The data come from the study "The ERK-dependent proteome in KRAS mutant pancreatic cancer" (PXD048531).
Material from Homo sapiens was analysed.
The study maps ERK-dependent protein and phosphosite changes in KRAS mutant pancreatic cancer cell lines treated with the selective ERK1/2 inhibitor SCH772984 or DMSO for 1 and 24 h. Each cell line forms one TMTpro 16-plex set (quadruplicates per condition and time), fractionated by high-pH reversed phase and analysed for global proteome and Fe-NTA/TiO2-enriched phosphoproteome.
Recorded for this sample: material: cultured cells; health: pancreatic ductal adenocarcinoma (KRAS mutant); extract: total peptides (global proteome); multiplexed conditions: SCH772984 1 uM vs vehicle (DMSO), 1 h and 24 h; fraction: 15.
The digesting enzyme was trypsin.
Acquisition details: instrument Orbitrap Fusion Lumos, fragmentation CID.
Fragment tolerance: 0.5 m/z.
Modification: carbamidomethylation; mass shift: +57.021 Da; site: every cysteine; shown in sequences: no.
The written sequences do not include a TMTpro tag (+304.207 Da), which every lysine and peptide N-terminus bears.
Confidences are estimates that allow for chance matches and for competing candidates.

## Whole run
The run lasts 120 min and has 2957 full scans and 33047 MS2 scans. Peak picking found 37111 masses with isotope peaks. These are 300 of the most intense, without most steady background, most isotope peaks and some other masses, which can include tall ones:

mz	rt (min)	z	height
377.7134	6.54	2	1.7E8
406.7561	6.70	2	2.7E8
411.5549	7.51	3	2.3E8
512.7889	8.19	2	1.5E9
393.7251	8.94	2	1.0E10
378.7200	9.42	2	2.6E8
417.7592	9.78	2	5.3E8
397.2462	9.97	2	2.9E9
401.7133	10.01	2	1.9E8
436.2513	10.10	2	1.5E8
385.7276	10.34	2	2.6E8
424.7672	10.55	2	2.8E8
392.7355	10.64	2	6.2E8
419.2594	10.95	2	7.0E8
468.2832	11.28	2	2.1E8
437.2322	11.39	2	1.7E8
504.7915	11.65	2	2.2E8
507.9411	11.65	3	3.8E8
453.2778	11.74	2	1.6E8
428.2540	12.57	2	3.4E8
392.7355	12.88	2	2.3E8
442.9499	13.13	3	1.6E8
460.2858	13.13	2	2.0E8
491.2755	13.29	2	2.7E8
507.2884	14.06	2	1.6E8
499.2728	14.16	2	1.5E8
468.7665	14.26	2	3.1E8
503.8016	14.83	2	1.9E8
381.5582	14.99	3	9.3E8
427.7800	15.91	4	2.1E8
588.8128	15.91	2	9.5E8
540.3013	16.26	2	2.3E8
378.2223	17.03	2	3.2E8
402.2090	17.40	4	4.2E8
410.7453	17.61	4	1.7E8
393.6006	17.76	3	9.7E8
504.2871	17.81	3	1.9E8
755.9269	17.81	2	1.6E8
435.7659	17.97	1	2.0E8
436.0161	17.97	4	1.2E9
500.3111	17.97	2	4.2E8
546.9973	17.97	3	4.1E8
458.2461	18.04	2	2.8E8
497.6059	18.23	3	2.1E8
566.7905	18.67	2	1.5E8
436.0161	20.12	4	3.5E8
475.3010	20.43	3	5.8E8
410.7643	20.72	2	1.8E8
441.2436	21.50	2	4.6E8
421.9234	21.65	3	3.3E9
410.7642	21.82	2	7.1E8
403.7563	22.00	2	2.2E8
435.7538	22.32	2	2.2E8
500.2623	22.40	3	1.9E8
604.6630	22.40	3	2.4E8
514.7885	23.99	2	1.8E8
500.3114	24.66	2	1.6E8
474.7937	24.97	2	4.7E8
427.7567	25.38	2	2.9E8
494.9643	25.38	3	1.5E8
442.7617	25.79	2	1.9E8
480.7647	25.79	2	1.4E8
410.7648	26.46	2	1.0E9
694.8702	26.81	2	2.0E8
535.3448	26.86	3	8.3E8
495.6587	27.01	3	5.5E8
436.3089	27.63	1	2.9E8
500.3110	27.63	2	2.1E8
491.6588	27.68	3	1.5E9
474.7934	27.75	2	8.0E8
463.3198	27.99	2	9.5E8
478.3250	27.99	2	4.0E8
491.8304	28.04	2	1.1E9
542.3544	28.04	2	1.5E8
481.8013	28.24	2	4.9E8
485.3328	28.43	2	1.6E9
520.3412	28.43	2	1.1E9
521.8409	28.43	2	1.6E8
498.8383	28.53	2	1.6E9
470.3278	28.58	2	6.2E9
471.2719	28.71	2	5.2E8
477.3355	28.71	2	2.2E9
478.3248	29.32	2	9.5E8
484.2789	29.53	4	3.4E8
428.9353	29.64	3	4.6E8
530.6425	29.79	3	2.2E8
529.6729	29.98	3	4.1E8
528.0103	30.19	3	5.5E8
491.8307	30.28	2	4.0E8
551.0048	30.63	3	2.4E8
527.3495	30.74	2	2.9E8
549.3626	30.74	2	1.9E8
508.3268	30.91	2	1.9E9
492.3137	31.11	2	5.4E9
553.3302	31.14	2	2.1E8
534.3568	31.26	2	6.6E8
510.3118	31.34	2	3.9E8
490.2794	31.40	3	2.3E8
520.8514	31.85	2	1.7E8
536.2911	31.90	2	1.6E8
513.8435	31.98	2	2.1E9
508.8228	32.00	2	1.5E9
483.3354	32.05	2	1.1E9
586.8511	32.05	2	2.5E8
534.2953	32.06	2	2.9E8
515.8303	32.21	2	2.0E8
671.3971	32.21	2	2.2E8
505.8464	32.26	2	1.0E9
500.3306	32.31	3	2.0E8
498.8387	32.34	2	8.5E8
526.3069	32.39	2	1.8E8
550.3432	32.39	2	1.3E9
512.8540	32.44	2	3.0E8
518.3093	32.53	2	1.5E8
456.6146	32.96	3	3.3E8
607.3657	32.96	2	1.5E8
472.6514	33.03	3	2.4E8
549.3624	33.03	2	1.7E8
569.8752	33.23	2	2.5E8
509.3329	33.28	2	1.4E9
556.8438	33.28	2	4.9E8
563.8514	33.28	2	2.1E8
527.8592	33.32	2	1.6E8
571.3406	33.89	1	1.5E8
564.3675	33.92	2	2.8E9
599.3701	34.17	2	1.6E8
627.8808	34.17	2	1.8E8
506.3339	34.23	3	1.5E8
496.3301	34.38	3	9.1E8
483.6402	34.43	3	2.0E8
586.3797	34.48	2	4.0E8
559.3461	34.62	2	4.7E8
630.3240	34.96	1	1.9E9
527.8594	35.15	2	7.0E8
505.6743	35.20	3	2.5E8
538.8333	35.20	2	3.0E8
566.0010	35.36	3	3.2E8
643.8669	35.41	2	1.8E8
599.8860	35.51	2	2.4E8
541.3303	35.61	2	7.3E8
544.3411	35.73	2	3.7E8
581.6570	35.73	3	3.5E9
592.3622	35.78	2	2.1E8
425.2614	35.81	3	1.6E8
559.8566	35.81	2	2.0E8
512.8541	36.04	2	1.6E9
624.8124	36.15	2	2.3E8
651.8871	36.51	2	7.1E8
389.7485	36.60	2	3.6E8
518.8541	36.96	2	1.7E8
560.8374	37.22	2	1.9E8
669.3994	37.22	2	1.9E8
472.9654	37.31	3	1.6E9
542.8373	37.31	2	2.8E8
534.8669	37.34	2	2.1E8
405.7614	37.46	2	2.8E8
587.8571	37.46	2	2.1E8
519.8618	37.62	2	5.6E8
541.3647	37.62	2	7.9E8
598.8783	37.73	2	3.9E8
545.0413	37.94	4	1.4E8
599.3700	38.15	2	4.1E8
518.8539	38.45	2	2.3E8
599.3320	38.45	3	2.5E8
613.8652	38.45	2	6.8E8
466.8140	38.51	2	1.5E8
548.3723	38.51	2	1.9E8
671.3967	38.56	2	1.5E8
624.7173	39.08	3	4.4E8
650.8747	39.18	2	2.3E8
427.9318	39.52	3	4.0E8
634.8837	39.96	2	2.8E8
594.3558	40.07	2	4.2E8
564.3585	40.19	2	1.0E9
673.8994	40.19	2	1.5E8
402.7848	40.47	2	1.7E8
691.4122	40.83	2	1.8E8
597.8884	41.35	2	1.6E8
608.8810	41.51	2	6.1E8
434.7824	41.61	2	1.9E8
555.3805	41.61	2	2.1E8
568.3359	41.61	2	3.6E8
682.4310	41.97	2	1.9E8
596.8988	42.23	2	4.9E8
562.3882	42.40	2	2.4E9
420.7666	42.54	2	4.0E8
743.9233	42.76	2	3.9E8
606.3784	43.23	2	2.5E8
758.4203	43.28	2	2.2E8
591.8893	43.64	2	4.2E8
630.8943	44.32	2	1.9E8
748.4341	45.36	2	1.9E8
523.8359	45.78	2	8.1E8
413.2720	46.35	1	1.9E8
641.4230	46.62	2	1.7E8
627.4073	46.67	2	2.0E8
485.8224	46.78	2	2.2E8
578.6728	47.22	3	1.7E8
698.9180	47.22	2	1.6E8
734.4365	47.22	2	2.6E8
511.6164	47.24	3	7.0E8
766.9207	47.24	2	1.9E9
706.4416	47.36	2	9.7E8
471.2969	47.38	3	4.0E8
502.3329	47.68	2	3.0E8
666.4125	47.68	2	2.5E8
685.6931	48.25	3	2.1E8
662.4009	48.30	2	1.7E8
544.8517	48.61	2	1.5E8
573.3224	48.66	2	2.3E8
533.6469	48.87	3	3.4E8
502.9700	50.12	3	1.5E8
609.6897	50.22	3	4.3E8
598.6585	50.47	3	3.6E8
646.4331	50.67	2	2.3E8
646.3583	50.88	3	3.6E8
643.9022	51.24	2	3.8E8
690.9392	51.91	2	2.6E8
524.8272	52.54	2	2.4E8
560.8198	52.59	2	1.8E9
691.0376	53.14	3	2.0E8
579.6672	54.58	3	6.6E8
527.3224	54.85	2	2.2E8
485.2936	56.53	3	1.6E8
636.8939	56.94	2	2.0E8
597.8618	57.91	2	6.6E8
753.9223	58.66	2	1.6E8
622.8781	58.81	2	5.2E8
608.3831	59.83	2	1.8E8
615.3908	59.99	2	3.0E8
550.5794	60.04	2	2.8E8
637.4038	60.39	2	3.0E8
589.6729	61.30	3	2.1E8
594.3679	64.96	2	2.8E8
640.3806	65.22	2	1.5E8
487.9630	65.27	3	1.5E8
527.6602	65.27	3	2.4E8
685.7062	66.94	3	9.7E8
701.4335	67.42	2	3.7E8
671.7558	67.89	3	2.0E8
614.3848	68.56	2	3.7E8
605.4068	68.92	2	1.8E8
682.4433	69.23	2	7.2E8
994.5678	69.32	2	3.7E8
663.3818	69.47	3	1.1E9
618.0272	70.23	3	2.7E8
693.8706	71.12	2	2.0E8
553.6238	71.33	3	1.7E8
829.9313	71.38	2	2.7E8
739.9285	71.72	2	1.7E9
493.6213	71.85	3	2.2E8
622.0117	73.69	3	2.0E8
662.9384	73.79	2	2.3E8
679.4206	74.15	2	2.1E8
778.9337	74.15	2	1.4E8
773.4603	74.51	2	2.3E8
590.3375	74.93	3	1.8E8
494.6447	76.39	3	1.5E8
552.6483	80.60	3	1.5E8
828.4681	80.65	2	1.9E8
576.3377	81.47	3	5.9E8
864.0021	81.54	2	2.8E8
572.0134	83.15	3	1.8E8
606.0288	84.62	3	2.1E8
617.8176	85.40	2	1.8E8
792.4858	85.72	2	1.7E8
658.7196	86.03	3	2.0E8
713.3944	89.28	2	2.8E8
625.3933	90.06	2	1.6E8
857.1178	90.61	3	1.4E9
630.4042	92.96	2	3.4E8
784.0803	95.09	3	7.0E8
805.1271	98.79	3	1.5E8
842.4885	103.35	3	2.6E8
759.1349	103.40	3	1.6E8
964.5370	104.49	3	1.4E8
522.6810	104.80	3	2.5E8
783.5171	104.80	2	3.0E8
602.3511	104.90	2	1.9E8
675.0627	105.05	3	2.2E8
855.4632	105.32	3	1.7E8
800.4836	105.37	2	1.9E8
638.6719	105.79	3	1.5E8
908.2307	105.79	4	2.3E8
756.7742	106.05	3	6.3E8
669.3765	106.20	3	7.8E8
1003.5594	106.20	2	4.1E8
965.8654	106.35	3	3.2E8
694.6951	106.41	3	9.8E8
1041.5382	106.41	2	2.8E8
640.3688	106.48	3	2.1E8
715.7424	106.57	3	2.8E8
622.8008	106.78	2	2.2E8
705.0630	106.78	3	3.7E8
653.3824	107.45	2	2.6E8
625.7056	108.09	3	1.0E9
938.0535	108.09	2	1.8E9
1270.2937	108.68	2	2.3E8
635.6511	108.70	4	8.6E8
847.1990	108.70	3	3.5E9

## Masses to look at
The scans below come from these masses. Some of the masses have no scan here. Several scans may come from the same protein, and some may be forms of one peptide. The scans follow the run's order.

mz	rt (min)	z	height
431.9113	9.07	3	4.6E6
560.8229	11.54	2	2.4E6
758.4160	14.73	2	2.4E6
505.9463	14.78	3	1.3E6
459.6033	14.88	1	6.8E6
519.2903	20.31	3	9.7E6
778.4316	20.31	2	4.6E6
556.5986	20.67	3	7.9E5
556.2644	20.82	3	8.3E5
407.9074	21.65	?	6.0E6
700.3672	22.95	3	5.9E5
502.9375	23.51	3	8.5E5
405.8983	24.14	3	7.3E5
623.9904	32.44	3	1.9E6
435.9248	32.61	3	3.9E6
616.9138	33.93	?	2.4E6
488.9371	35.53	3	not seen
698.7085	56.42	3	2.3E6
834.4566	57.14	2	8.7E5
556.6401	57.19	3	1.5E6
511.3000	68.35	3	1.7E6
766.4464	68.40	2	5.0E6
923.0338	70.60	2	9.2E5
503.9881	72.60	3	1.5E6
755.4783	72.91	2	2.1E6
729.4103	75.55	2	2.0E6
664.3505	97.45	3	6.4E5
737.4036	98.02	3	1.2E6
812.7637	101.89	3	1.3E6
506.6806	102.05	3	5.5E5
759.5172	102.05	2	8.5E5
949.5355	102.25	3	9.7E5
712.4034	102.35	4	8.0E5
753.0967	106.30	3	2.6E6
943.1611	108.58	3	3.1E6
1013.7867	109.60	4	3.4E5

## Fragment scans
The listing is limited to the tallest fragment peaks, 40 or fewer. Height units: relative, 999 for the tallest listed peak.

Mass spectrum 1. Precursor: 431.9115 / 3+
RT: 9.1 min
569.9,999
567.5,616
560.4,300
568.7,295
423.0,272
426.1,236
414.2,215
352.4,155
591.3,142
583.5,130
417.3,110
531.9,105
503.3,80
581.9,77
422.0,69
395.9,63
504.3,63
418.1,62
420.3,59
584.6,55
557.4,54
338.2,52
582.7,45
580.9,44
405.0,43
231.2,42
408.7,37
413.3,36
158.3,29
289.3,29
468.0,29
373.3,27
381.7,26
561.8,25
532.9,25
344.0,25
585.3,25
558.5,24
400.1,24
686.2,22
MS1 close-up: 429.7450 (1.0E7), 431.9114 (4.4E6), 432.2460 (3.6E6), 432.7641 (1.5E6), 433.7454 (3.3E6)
Explained peaks:
289.3  y3
591.3  y7
503.3  b7^2+
531.9  b8^2+
560.4  b9^2+
557.4  b2-17
352.4  b3^2+ or y8-17^2+
417.3  y5 or y9^2+
426.1  prec-18^3+
558.5  b2-17 iso1
Potential peptides:
#1 RLESSGAGGR	99%
Protein: Myeloid leukemia factor 2 (MLF2, Q15773)

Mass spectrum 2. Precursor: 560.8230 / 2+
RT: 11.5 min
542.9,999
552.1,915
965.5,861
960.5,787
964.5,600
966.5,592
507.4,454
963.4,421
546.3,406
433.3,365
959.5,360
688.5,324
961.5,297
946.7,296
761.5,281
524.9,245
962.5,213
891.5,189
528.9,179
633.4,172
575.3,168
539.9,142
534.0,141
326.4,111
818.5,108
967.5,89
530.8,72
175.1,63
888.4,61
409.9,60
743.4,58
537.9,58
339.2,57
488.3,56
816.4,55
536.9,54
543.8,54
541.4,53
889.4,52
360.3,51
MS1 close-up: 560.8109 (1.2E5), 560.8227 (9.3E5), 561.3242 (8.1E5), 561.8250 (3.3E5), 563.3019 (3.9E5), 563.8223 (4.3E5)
Explained peaks:
175.1  y1
360.3  y3
488.3  y4
575.3  y5
688.5  y6
433.3  b1
546.3  b2
633.4  b3
761.5  b4
818.5  b5
946.7  b6
743.4  b4-18
552.1  prec-18^2+
Potential peptides:
#1 QISQGQR	99%
Protein: CDK5 regulatory subunit-associated protein 2 (CDK5RAP2, Q96SN8)

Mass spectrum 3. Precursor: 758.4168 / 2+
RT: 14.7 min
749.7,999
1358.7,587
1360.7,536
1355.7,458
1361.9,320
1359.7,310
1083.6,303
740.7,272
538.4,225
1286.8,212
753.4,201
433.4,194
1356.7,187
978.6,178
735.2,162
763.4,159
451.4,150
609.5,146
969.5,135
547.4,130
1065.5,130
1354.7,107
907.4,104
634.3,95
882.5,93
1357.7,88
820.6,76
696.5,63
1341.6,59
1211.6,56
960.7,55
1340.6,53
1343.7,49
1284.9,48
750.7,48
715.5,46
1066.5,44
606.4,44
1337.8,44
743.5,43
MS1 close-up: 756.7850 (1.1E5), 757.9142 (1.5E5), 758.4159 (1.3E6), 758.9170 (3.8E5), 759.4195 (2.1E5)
Explained peaks:
451.4  y1
538.4  y2
609.5  y3
696.5  y4
753.4  y5
882.5  y6
969.5  y7
1083.6  y8
433.4  b1
547.4  b2
634.3  b3
763.4  b4
820.6  b5
907.4  b6
978.6  b7
1065.5  b8
606.4  a3
749.7  prec-18^2+
Potential peptides:
#1 QNSEGSASK	99%
Protein: ERBB receptor feedback inhibitor 1 (ERRFI1, Q9UJM3)

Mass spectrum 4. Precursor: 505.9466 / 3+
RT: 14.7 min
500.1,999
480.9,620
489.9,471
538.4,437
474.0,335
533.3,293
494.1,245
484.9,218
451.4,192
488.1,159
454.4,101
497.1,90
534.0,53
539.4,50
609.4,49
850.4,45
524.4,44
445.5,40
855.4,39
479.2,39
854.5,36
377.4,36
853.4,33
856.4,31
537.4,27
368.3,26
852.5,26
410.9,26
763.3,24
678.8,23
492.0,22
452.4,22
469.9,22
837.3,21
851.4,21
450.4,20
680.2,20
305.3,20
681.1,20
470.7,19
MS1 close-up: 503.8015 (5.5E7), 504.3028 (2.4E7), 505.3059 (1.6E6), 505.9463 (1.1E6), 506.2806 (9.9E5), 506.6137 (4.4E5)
Same neutral mass as scan 3, in a different charge state and at about the same time. Shared peaks include that scan's b4, y1, y2 and y3.
Explained peaks:
451.4  y1
538.4  y2
609.4  y3
377.4  y5^2+
763.3  b4
410.9  b5^2+
454.4  b6^2+
489.9  b7^2+
533.3  b8^2+
480.9  b7-18^2+
500.1  prec-18^3+
452.4  y1 iso1
539.4  y2 iso1
Potential peptides:
#1 QNSEGSASK	98%
Protein: ERBB receptor feedback inhibitor 1 (ERRFI1, Q9UJM3)

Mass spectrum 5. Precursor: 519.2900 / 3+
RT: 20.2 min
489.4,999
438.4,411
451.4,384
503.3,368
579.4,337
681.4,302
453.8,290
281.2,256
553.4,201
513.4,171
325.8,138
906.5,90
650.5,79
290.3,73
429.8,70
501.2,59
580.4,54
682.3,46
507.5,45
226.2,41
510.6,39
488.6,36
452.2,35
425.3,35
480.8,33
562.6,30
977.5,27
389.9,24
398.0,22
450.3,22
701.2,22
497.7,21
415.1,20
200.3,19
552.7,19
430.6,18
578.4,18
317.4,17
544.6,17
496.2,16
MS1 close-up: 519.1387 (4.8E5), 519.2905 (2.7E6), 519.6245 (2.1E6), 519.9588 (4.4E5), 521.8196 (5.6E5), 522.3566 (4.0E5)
Explained peaks:
451.4  y1
226.2  y1^2+
579.4  y2
290.3  y2^2+
650.5  y3
325.8  y3^2+
438.4  y5^2+
681.4  b4
906.5  b6
453.8  b6^2+
977.5  b7
489.4  b7^2+
553.4  b8^2+
281.2  y2-18^2+
513.4  prec-18^3+
452.2  y1 iso1
580.4  y2 iso1
682.3  b4 iso1
Potential peptides:
#1 SSSDPQAQK	99%
Protein: Heat shock 70 kDa protein 14 (HSPA14, Q0VDF9)

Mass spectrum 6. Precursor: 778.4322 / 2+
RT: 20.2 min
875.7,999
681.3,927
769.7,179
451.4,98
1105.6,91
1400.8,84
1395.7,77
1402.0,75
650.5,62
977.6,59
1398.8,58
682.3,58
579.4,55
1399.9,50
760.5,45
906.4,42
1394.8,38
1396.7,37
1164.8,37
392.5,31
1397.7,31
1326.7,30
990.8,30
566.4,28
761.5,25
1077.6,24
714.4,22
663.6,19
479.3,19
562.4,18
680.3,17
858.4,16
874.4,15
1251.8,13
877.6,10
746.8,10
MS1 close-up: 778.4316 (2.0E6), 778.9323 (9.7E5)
Same neutral mass as scan 5, in a different charge state and at about the same time. Shared peaks include scan 5's b4, b6, b7, y2 and y3.
Explained peaks:
579.4  y2
650.5  y3
875.7  y5
990.8  y6
1164.8  y8
392.5  b1
479.3  b2
566.4  b3
681.3  b4
906.4  b6
977.6  b7
1105.6  b8
451.4  y1 or a2
769.7  prec-18^2+
682.3  b4 iso1
Potential peptides:
#1 SSSDPQAQK	99%
Protein: Heat shock 70 kDa protein 14 (HSPA14, Q0VDF9)

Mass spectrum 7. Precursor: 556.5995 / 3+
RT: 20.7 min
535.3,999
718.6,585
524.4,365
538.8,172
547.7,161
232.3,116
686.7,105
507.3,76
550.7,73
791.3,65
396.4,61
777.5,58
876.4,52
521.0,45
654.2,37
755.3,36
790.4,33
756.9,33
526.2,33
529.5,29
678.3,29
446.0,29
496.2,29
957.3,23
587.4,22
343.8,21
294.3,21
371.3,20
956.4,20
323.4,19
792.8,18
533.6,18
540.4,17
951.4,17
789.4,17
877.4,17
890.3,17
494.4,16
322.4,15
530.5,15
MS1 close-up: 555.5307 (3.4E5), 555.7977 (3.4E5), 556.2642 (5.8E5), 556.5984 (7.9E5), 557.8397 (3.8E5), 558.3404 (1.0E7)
Explained peaks:
232.3  y2
654.2  y5
791.3  y6
396.4  y6^2+
890.3  y7
446.0  y7^2+
678.3  b3
777.5  b4
876.4  b5
507.3  b6^2+
587.4  b7^2+
718.6  b9^2+
877.4  b5 iso1
Potential peptides:
#1 NVCVVHCM(+15.99)DGR via the M+1 peak	98%
Protein: Cyclin-G-associated kinase (GAK, O14976)

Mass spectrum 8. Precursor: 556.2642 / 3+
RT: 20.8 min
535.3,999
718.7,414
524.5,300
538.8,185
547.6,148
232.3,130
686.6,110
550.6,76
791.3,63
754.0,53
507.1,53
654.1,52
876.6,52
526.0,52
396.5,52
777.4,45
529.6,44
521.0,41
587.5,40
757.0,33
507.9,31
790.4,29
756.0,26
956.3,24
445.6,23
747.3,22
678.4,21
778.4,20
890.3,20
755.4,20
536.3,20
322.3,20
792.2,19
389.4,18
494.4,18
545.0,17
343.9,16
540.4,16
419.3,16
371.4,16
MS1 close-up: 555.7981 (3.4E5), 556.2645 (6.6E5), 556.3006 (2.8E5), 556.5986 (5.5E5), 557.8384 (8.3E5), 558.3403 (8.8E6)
Explained peaks:
232.3  y2
654.1  y5
791.3  y6
890.3  y7
445.6  y7^2+
419.3  b1
678.4  b3
777.4  b4
876.6  b5
587.5  b7^2+
718.7  b9^2+
778.4  b4 iso1
792.2  y6 iso1
Potential peptides:
#1 NVCVVHCM(+15.99)DGR	99%
Protein: Cyclin-G-associated kinase (GAK, O14976)

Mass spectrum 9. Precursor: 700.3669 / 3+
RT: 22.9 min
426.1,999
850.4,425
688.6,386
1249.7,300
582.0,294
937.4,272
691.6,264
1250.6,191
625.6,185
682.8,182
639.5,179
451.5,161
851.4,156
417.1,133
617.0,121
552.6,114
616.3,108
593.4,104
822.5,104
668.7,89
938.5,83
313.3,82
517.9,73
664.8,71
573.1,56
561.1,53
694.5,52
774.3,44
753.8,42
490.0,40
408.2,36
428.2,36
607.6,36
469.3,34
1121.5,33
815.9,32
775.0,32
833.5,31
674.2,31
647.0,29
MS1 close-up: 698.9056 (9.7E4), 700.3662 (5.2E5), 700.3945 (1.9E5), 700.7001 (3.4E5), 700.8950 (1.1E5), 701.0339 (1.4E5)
Explained peaks:
451.5  y1
850.4  y5
426.1  y5^2+
490.0  y6^2+
582.0  y8^2+
753.8  y11^2+
593.4  b3
822.5  b5
937.4  b6
517.9  b7^2+
1121.5  b8
1249.7  b9
625.6  b9^2+
674.2  b10^2+
774.3  b12^2+
833.5  y5-17
573.1  y8-18^2+
616.3  b9-18^2+
664.8  b10-18^2+
815.9  b13-18^2+
552.6  y2 or b8-18^2+
639.5  y3 or y9^2+
851.4  y5 iso1
938.5  b6 iso1
1250.6  b9 iso1
Potential peptides:
#1 NSSTQDPSQPNSTK	99%
Protein: Isoform 3 of Ligand-dependent corepressor (LCOR, Q96JN0-3) (or a close relative)

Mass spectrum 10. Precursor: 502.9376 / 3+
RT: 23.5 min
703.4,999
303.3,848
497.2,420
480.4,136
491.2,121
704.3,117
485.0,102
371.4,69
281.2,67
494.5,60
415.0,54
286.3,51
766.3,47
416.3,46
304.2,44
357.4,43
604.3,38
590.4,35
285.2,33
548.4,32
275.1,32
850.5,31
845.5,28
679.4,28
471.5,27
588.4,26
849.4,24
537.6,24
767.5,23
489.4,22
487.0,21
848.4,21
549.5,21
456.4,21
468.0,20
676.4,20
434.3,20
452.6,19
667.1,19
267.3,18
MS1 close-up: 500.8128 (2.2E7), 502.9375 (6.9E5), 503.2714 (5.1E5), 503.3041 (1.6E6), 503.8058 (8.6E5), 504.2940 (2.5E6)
Explained peaks:
679.4  y5
766.3  y6
480.4  y8^2+
604.3  b3
497.2  prec-18^3+
767.5  y6 iso1
Potential peptides:
#1 ELGHSTQQFR	99%
Protein: Breast cancer anti-estrogen resistance protein 1 (BCAR1, P56945)

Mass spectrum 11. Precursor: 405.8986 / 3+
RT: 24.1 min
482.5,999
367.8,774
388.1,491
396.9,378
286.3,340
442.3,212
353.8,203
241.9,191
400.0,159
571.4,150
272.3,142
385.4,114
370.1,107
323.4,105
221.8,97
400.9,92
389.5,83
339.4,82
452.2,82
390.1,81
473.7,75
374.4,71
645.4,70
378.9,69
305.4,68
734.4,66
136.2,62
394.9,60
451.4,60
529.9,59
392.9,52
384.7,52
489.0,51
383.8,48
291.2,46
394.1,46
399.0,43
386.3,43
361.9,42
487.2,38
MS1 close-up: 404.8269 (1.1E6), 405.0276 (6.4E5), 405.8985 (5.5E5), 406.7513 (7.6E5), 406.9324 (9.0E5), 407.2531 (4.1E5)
Explained peaks:
272.3  y2
385.4  y3
482.5  y4
241.9  y4^2+
645.4  y5
323.4  y5^2+
388.1  y6^2+
442.3  b1
221.8  b1^2+
571.4  b2
286.3  b2^2+
734.4  b3
367.8  b3^2+
400.0  prec-18^3+
136.2  Y immonium
386.3  y3 iso1
Potential peptides:
#1 HEYPLPR	98%
Protein: Protein Daple (CCDC88C, Q9P219)

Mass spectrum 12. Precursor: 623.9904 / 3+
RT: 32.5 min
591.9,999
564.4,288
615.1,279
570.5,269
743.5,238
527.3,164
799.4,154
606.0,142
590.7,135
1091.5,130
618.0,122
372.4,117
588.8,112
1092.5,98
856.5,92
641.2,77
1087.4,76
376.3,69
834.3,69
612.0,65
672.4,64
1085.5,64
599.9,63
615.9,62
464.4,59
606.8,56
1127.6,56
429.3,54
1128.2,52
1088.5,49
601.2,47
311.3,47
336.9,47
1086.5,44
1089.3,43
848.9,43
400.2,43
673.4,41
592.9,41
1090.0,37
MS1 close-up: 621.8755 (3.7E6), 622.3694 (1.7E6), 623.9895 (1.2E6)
Explained peaks:
799.4  y8
400.2  y8^2+
856.5  y9
1127.6  y12
564.4  y12^2+
599.9  y13^2+
376.3  b1
672.4  b5
743.5  b6
372.4  b6^2+
590.7  y13-18^2+
527.3  b10-18^2+
618.0  prec-18^3+
Potential peptides:
#1 APGAAAPSSGPGPCAAAR	90%
Protein: Phosphatidylinositol 3,4,5-trisphosphate-dependent Rac exchanger 1 protein (PREX1, Q8TCU6)

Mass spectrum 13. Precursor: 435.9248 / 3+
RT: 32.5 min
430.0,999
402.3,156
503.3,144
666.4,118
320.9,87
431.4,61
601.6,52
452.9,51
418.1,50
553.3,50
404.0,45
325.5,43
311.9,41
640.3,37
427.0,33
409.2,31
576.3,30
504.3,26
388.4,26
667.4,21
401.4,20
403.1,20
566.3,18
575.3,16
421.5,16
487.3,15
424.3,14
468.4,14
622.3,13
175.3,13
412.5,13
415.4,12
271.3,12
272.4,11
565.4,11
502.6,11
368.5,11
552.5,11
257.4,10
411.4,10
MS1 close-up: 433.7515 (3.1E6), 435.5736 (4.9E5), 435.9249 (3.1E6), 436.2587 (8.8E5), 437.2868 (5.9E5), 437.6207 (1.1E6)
Explained peaks:
503.3  y4
640.3  y5
320.9  y5^2+
553.3  b2
666.4  b3
452.9  b5^2+
402.3  y3 or b4^2+
430.0  prec-18^3+
504.3  y4 iso1
667.4  b3 iso1
Potential peptides:
#1 TFLHTVQR	99%
Protein: Inner centromere protein (INCENP, Q9NQS7)

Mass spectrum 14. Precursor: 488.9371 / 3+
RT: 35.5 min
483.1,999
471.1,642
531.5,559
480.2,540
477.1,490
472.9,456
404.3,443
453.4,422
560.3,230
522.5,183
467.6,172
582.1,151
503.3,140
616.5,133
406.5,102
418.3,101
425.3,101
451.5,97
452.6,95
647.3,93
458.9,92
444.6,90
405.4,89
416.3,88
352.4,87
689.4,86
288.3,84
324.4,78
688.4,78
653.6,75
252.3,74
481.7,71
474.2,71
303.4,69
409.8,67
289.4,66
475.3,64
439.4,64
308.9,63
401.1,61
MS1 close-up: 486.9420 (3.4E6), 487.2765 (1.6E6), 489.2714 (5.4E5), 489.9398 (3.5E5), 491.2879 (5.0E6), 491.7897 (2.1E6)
Explained peaks:
404.3  y3
560.3  y5
647.3  y6
324.4  y6^2+
425.3  y8^2+
616.5  b3
352.4  b4^2+
409.8  b5^2+
453.4  b6^2+
531.5  b8^2+
582.1  b9^2+
416.3  y8-18^2+
522.5  b8-18^2+
472.9  b7-18^2+ or y9-18^2+
503.3  y4 or b2
483.1  prec-18^3+
405.4  y3 iso1
Potential peptides:
#1 TPLSDSGVTQR	99%
Protein: tRNA N6-adenosine threonylcarbamoyltransferase (OSGEP, Q9NPF4)

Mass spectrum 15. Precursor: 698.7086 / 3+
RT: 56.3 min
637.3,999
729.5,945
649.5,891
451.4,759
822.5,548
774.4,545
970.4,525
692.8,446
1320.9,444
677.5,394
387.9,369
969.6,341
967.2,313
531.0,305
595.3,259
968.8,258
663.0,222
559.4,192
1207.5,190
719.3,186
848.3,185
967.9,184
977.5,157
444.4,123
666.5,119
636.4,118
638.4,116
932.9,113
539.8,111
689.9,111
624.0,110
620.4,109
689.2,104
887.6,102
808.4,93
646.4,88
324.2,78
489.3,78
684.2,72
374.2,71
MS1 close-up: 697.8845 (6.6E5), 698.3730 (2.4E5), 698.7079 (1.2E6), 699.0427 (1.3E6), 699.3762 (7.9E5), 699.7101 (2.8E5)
Explained peaks:
451.4  y1
637.3  y2
774.4  y3
387.9  y3^2+
887.6  y4
444.4  y4^2+
559.4  y6^2+
624.0  y7^2+
719.3  b4
848.3  b5
977.5  b6
539.8  b7^2+
1207.5  b8
729.5  b10^2+
822.5  b11^2+
531.0  b7-18^2+
595.3  b8-18^2+
620.4  b3 or y2-17
692.8  prec-18^3+
638.4  y2 iso1
Potential peptides:
#1 SNNVEETEIHWK	99%
Protein: Protein TASOR (TASOR, Q9UK61)

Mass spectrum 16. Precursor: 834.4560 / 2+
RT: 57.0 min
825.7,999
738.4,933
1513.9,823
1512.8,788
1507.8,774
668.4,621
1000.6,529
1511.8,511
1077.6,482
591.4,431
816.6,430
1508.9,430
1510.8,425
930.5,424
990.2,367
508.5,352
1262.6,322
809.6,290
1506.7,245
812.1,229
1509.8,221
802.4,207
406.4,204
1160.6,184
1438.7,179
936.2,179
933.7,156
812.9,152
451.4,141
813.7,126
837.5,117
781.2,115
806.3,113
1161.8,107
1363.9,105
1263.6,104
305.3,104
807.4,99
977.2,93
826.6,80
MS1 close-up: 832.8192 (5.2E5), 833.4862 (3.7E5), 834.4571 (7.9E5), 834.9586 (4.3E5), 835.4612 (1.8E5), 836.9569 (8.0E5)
Explained peaks:
451.4  y1
508.5  y2
668.4  y3
930.5  y5
1077.6  y6
1262.6  y8
406.4  b1
591.4  b3
738.4  b4
837.5  b5
1000.6  b6
1160.6  b7
809.6  a5
825.7  prec-18^2+
1161.8  b7 iso1
1263.6  y8 iso1
Potential peptides:
#1 TGQFVYCGK	99%
Protein: Large ribosomal subunit protein uL2 (RPL8, P62917)

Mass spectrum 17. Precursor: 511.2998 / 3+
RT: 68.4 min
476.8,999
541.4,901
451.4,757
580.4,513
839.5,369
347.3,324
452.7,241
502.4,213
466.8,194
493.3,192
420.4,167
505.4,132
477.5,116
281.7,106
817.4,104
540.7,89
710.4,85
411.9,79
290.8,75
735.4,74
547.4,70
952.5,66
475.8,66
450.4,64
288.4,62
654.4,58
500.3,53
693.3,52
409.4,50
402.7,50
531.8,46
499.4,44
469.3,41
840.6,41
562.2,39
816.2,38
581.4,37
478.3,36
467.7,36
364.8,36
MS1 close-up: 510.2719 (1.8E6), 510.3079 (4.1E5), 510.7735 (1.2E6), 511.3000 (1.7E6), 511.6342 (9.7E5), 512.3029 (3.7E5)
Explained peaks:
451.4  y1
580.4  y2
290.8  y2^2+
347.3  y3^2+
493.3  y5^2+
547.4  b2
710.4  b3
839.5  b4
420.4  b4^2+
952.5  b5
476.8  b5^2+
541.4  b6^2+
505.4  prec-18^3+
581.4  y2 iso1
840.6  b4 iso1
Potential peptides:
#1 EIYELEK	98%
Protein: Mitochondrial assembly of ribosomal large subunit protein 1 (MALSU1, Q96EH3)

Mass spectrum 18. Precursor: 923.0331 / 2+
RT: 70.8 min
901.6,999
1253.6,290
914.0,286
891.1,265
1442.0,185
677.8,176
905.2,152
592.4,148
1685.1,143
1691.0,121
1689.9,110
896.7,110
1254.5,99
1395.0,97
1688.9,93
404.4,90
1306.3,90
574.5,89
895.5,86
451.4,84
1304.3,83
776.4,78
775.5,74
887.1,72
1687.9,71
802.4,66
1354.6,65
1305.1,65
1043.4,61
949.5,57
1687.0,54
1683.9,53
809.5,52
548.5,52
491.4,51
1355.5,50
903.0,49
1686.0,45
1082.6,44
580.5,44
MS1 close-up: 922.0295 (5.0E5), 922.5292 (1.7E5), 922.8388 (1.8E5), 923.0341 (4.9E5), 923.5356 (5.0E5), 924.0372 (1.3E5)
Explained peaks:
451.4  y1
580.5  y2
809.5  y4
896.7  y5
1253.6  y8
677.8  y9^2+
1442.0  y10
404.4  b1
491.4  b2
592.4  b3
802.4  b5
949.5  b6
1395.0  b10
574.5  b3-18
914.0  prec-18^2+
1254.5  y8 iso1
Potential peptides:
#1 VSTPIFSTQEK	99%
Protein: Protein TASOR (TASOR, Q9UK61)

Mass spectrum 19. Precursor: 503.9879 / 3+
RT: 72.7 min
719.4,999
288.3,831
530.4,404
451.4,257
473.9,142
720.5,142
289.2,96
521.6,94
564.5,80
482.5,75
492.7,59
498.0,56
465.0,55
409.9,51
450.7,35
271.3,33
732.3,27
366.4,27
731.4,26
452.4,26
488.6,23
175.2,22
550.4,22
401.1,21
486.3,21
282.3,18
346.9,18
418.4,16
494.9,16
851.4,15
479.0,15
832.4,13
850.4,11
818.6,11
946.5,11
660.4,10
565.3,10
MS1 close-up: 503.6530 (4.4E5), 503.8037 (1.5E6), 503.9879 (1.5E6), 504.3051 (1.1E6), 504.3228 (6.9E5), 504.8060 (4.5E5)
Explained peaks:
451.4  y1
564.5  y2
418.4  b1
731.4  b4
366.4  b4^2+
818.6  b5
409.9  b5^2+
473.9  b6^2+
530.4  b7^2+
401.1  b5-18^2+
465.0  b6-18^2+
521.6  b7-18^2+
452.4  y1 iso1
565.3  y2 iso1
Potential peptides:
#1 ILEASQLK	90%
Protein: DNA-directed RNA polymerase, mitochondrial (POLRMT, O00411)

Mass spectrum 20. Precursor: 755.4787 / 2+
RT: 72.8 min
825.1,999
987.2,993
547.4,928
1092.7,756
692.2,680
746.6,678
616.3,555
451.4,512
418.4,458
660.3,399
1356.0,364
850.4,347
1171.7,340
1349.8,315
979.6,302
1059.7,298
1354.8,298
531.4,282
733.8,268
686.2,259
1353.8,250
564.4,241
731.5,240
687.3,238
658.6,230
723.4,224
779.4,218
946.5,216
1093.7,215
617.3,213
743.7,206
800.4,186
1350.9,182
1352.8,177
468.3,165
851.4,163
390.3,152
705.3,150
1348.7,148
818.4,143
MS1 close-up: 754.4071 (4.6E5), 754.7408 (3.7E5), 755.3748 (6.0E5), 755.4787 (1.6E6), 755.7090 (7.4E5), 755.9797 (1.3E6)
The same neutral mass as scan 19, at another charge and at about the same time. Shared peaks include that scan's b1, b4, b5, y1 and y2.
Explained peaks:
451.4  y1
564.4  y2
779.4  y4
850.4  y5
979.6  y6
1092.7  y7
418.4  b1
531.4  b2
660.3  b3
731.5  b4
818.4  b5
946.5  b6
1059.7  b7
800.4  b5-18
390.3  a1
746.6  prec-18^2+
851.4  y5 iso1
1093.7  y7 iso1
Potential peptides:
#1 ILEASQLK	99%
Protein: DNA-directed RNA polymerase, mitochondrial (POLRMT, O00411)

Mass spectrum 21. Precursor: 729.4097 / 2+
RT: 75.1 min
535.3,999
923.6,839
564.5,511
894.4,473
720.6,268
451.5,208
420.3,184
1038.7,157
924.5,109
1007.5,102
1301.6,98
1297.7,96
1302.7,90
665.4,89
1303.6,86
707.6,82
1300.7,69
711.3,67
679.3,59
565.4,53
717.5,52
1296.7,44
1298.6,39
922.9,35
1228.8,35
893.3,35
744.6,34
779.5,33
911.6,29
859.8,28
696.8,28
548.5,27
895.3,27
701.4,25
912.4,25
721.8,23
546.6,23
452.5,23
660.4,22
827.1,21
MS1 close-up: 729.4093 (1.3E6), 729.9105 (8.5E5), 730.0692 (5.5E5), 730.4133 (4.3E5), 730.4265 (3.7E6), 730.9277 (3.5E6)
Explained peaks:
451.5  y1
564.5  y2
679.3  y3
923.6  y5
1038.7  y6
420.3  b1
535.3  b2
779.5  b4
894.4  b5
1007.5  b6
546.6  y2-18
720.6  prec-18^2+
452.5  y1 iso1
565.4  y2 iso1
895.3  b5 iso1
924.5  y5 iso1
Potential peptides:
#1 DDPFDIK	75%
Protein: Nonsense-mediated mRNA decay factor SMG8 (SMG8, Q8ND04), if the peptide is right

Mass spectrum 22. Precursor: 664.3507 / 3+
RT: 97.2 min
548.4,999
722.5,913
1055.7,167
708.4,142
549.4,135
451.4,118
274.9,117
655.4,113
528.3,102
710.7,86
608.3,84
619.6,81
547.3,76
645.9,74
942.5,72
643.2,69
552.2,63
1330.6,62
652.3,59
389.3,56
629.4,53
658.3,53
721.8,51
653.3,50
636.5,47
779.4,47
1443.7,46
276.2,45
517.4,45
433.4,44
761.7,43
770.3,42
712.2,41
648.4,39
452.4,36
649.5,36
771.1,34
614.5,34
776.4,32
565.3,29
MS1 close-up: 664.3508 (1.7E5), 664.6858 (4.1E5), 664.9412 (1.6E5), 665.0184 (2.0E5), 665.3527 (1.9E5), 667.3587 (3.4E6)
Explained peaks:
451.4  y1
548.4  y2
274.9  y2^2+
776.4  y4
779.4  b3
942.5  b4
1055.7  b5
528.3  b5^2+
608.3  b6^2+
1330.6  b7
1443.7  b8
722.5  b8^2+
452.4  y1 iso1
549.4  y2 iso1
Potential peptides:
#1 QWCYLCDLPK	99%
Protein: Interferon regulatory factor 2-binding protein 1 (IRF2BP1, Q8IU81)

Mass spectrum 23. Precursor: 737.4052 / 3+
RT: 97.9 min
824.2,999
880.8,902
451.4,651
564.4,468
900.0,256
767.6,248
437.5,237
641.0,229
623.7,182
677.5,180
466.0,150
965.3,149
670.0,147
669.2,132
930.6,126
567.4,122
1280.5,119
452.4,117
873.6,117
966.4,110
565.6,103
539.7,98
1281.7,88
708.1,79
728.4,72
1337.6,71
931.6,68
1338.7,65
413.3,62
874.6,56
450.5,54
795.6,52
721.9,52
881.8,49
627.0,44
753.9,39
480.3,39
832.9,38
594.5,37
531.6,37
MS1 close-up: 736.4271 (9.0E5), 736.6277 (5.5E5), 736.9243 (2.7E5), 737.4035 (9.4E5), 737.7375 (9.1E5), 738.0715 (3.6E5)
Explained peaks:
451.4  y1
564.4  y2
677.5  y3
873.6  y5
437.5  y5^2+
930.6  y6
466.0  y6^2+
539.7  y7^2+
623.7  y9^2+
965.3  b5
567.4  b7^2+
1280.5  b8
641.0  b8^2+
1337.6  b9
669.2  b9^2+
824.2  b12^2+
880.8  b13^2+
767.6  y11^2+ or b11^2+
452.4  y1 iso1
565.6  y2 iso1
874.6  y5 iso1
931.6  y6 iso1
966.4  b5 iso1
1281.7  b8 iso1
1338.7  b9 iso1
Potential peptides:
#1 CDPCQPAFGPVLLK	99%
Protein: Dual E2 ubiquitin-conjugating enzyme/E3 ubiquitin-protein ligase BIRC6 (BIRC6, Q9NR09)

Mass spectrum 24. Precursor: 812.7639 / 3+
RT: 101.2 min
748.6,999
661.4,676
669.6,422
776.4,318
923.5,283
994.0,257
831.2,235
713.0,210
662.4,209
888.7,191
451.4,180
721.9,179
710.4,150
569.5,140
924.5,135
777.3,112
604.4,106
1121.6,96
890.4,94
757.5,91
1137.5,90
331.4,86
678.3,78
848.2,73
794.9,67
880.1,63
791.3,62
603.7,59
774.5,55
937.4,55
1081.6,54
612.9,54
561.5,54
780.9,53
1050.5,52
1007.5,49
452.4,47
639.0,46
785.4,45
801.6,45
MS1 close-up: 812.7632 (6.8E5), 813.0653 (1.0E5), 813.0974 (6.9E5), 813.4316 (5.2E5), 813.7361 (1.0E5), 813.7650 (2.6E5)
Explained peaks:
451.4  y1
661.4  y3
331.4  y3^2+
776.4  y4
923.5  y5
1081.6  y7
794.9  y12^2+
1137.5  b8
569.5  b8^2+
612.9  b9^2+
678.3  b10^2+
757.5  b12^2+
831.2  b13^2+
888.7  b14^2+
603.7  b9-18^2+
669.6  b10-18^2+
748.6  b12-18^2+
713.0  b11-18^2+ or y11-17^2+
452.4  y1 iso1
662.4  y3 iso1
777.3  y4 iso1
924.5  y5 iso1
Potential peptides:
#1 QSTQVM(+15.99)AASMSAFDPLK	75%
#2 QSTQVMAASM(+15.99)SAFDPLK	15%
The doubt is over which residue is modified.
Protein: Protein TFG (TFG, Q92734)

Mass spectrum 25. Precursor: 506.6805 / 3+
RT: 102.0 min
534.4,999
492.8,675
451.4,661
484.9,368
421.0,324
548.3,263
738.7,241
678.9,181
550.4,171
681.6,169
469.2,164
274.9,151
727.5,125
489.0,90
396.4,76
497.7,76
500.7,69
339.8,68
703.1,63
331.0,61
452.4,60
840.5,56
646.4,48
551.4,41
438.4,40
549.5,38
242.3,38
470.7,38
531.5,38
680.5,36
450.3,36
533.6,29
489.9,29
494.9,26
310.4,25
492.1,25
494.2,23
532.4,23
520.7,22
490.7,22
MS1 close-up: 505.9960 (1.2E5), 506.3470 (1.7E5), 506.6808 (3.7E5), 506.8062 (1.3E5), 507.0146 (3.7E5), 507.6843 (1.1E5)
Explained peaks:
451.4  y1
550.4  y2
396.4  y4^2+
494.2  y6^2+
531.5  b2
727.5  b4
840.5  b5
421.0  b5^2+
484.9  b6^2+
534.4  b7^2+
452.4  y1 iso1
551.4  y2 iso1
Potential peptides:
#1 LIPVLQVK	99%
Protein: KN motif and ankyrin repeat domain-containing protein 2 (KANK2, Q63ZY3)

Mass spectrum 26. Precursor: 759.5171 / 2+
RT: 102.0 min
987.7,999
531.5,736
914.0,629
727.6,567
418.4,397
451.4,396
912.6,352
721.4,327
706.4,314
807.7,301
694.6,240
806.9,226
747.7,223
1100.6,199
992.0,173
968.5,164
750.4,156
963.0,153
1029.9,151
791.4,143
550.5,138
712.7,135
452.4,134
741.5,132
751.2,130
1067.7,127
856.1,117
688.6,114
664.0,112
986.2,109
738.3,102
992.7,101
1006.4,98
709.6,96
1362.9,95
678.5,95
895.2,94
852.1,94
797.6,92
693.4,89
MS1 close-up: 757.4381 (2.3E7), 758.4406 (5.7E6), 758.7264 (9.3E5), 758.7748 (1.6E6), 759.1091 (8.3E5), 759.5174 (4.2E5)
The same neutral mass as scan 25, in a different charge state and at about the same time. Shared peaks include scan 25's b2, b4, y1 and y2.
Explained peaks:
451.4  y1
550.5  y2
678.5  y3
791.4  y4
987.7  y6
1100.6  y7
418.4  b1
531.5  b2
727.6  b4
968.5  b6
1067.7  b7
709.6  b4-18
750.4  prec-18^2+
452.4  y1 iso1
Potential peptides:
#1 LIPVLQVK	99%
Protein: KN motif and ankyrin repeat domain-containing protein 2 (KANK2, Q63ZY3)

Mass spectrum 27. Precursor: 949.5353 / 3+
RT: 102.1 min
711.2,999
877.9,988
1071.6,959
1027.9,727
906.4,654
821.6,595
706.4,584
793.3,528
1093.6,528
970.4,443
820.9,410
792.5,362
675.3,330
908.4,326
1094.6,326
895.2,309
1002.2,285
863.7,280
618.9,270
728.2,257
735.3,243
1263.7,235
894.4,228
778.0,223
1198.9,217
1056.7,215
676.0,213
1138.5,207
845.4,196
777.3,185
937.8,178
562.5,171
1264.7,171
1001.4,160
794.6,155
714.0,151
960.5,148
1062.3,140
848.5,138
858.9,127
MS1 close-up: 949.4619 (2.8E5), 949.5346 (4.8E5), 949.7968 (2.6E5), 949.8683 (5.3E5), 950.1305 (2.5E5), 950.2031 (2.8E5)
Explained peaks:
706.4  y4
793.3  y5
908.4  y6
1093.6  y8
1263.7  y10
714.0  y11^2+
894.4  b5
562.5  b8^2+
618.9  b9^2+
675.3  b10^2+
711.2  b11^2+
792.5  b12^2+
820.9  b13^2+
877.9  b14^2+
906.4  b15^2+
970.4  b16^2+
1027.9  b17^2+
1071.6  b18^2+
1198.9  b21^2+
1062.3  b18-18^2+
1094.6  y8 iso1
1264.7  y10 iso1
Potential peptides:
#1 LIHEPSAALLAYGIGQDSPTGK	99%
Protein: Heat shock 70 kDa protein 14 (HSPA14, Q0VDF9)

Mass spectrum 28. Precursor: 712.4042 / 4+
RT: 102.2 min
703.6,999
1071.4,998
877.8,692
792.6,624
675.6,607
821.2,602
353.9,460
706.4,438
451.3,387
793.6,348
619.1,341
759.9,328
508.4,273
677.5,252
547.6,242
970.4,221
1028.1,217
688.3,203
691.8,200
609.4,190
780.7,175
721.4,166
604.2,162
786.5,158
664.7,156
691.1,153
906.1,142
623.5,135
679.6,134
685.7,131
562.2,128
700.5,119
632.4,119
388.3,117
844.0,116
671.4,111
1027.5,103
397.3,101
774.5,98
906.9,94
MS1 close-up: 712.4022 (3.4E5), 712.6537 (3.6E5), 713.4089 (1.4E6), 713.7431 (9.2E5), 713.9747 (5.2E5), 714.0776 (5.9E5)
The same neutral mass as scan 27, at another charge and at about the same time. Recurring here: scan 27's b12^2+, b13^2+, b14^2+, b15^2+, b16^2+, b17^2+, b18^2+ and y4.
Explained peaks:
451.3  y1
508.4  y2
609.4  y3
706.4  y4
353.9  y4^2+
397.3  y5^2+
632.4  y10^2+
619.1  b9^2+
675.6  b10^2+
792.6  b12^2+
821.2  b13^2+
877.8  b14^2+
906.1  b15^2+
970.4  b16^2+
1027.5  b17^2+
1071.4  b18^2+
Potential peptides:
#1 LIHEPSAALLAYGIGQDSPTGK	99%
Protein: Heat shock 70 kDa protein 14 (HSPA14, Q0VDF9)

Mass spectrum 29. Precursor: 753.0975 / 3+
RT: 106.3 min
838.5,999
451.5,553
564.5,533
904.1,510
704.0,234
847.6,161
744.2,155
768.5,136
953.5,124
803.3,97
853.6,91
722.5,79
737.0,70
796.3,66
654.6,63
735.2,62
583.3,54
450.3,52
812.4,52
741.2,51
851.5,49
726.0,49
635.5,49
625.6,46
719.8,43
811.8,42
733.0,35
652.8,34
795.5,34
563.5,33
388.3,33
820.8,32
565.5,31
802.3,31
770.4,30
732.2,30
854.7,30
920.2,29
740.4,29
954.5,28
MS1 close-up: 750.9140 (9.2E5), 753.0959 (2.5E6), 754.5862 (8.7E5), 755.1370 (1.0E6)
Explained peaks:
451.5  y1
564.5  y2
635.5  y3
722.5  y4
851.5  y5
652.8  y10^2+
953.5  b6
704.0  b11^2+
768.5  b12^2+
847.6  b14^2+
904.1  b15^2+
803.3  b13-18^2+
838.5  b14-18^2+
565.5  y2 iso1
954.5  b6 iso1
Potential peptides:
#1 IAVMSFPAEGVESALK	99%
Protein: Cyclin-G-associated kinase (GAK, O14976)

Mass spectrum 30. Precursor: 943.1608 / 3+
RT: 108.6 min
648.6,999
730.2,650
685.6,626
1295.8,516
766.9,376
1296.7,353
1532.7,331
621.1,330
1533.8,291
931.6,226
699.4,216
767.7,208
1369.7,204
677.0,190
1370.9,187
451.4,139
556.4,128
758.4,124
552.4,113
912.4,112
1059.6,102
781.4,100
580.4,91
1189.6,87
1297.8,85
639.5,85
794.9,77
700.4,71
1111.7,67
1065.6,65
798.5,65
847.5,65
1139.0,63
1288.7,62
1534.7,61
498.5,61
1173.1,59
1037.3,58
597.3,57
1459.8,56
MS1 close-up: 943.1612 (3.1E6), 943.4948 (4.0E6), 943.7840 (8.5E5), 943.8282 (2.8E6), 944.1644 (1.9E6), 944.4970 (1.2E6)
Explained peaks:
451.4  y1
552.4  y2
699.4  y3
798.5  y4
1111.7  y7
556.4  y7^2+
1295.8  y9
648.6  y9^2+
730.2  y10^2+
794.9  y11^2+
781.4  b4
912.4  b5
621.1  b8^2+
1369.7  b9
685.6  b9^2+
1532.7  b10
766.9  b10^2+
1139.0  b17^2+
1189.6  b18^2+
639.5  y9-18^2+
758.4  b10-18^2+ or b10-17^2+
700.4  y3 iso1
1296.7  y9 iso1
1370.9  b9 iso1
1533.8  b10 iso1
Potential peptides:
#1 FESIMTNLEYPSPSEVFTK	99%
Protein: Centromere/kinetochore protein zw10 homolog (ZW10, O43264)

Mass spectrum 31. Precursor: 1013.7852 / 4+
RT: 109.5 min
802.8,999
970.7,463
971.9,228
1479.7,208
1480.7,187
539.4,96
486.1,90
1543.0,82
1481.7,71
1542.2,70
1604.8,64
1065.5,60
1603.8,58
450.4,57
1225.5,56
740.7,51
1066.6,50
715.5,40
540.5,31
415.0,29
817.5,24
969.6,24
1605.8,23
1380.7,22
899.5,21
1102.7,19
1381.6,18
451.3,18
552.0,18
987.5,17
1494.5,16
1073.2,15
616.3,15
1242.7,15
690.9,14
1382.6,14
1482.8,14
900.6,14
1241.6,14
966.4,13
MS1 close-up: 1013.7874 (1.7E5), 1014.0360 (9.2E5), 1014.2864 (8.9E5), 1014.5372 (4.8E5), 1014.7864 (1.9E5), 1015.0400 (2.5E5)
Explained peaks:
539.4  y5
1603.8  y15
802.8  y15^2+
1542.2  y29^2+
715.5  b4
970.7  b7
486.1  b7^2+
540.5  y5 iso1
Potential peptides:
#1 TPLVLAAPPPDSPPAEDVYDVPPPAPDLYDVPPGLR	60%
Protein: Breast cancer anti-estrogen resistance protein 1 (BCAR1, P56945), if the peptide is right

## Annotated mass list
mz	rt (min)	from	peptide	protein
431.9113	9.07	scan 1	RLESSGAGGR	MLF2
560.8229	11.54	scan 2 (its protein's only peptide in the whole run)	QISQGQR	CDK5RAP2 (rests on one peptide)
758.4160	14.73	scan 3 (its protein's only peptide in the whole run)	QNSEGSASK	ERRFI1 (rests on one peptide)
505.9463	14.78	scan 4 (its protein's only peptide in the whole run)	QNSEGSASK	ERRFI1 (rests on one peptide)
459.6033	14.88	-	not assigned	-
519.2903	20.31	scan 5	SSSDPQAQK	HSPA14
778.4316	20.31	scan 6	SSSDPQAQK	HSPA14
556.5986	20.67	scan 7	NVCVVHCM(+15.99)DGR via the M+1 peak	GAK
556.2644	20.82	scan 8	NVCVVHCM(+15.99)DGR	GAK
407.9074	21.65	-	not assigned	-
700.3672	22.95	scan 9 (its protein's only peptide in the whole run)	NSSTQDPSQPNSTK	LCOR (or a close relative) (rests on one peptide)
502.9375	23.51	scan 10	ELGHSTQQFR	BCAR1
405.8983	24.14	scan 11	HEYPLPR	CCDC88C
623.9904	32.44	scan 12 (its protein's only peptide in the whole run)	APGAAAPSSGPGPCAAAR	PREX1 (rests on one peptide)
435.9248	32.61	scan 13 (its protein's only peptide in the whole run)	TFLHTVQR	INCENP (rests on one peptide)
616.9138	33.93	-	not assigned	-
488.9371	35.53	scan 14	TPLSDSGVTQR	OSGEP
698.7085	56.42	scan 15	SNNVEETEIHWK	TASOR
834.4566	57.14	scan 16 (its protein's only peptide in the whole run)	TGQFVYCGK	RPL8 (rests on one peptide)
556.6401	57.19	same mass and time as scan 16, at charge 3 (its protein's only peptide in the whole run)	TGQFVYCGK	RPL8 (rests on one peptide)
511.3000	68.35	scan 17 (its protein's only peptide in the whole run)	EIYELEK	MALSU1 (rests on one peptide)
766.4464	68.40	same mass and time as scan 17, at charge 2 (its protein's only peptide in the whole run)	EIYELEK	MALSU1 (rests on one peptide)
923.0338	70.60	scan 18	VSTPIFSTQEK	TASOR
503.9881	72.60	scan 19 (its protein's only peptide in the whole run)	ILEASQLK	POLRMT (rests on one peptide)
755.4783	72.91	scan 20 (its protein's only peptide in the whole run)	ILEASQLK	POLRMT (rests on one peptide)
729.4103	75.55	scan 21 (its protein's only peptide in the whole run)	DDPFDIK (uncertain)	SMG8, if the peptide is right (rests on one peptide)
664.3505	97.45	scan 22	QWCYLCDLPK	IRF2BP1
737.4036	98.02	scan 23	CDPCQPAFGPVLLK	BIRC6
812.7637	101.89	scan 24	QSTQVM(+15.99)AASMSAFDPLK (site uncertain)	TFG
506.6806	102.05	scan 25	LIPVLQVK	KANK2
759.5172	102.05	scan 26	LIPVLQVK	KANK2
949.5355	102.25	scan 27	LIHEPSAALLAYGIGQDSPTGK	HSPA14
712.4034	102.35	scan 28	LIHEPSAALLAYGIGQDSPTGK	HSPA14
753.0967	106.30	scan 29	IAVMSFPAEGVESALK	GAK
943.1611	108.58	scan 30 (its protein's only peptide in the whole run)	FESIMTNLEYPSPSEVFTK	ZW10 (rests on one peptide)
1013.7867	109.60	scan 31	TPLVLAAPPPDSPPAEDVYDVPPPAPDLYDVPPGLR (uncertain)	BCAR1, if the peptide is right

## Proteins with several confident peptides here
- Scans 5, 6, 27 and 28: 2 peptides of Heat shock 70 kDa protein 14 (HSPA14, Q0VDF9). These scans cover residues 74-82 and 169-190 of its 509 residues.
- Scans 7, 8 and 29: 2 peptides of Cyclin-G-associated kinase (GAK, O14976). These scans cover residues 417-432 and 502-512 of its 1311 residues.
- Scans 15 and 18: 2 peptides of Protein TASOR (TASOR, Q9UK61). These scans cover residues 905-916 and 1047-1057 of its 1670 residues.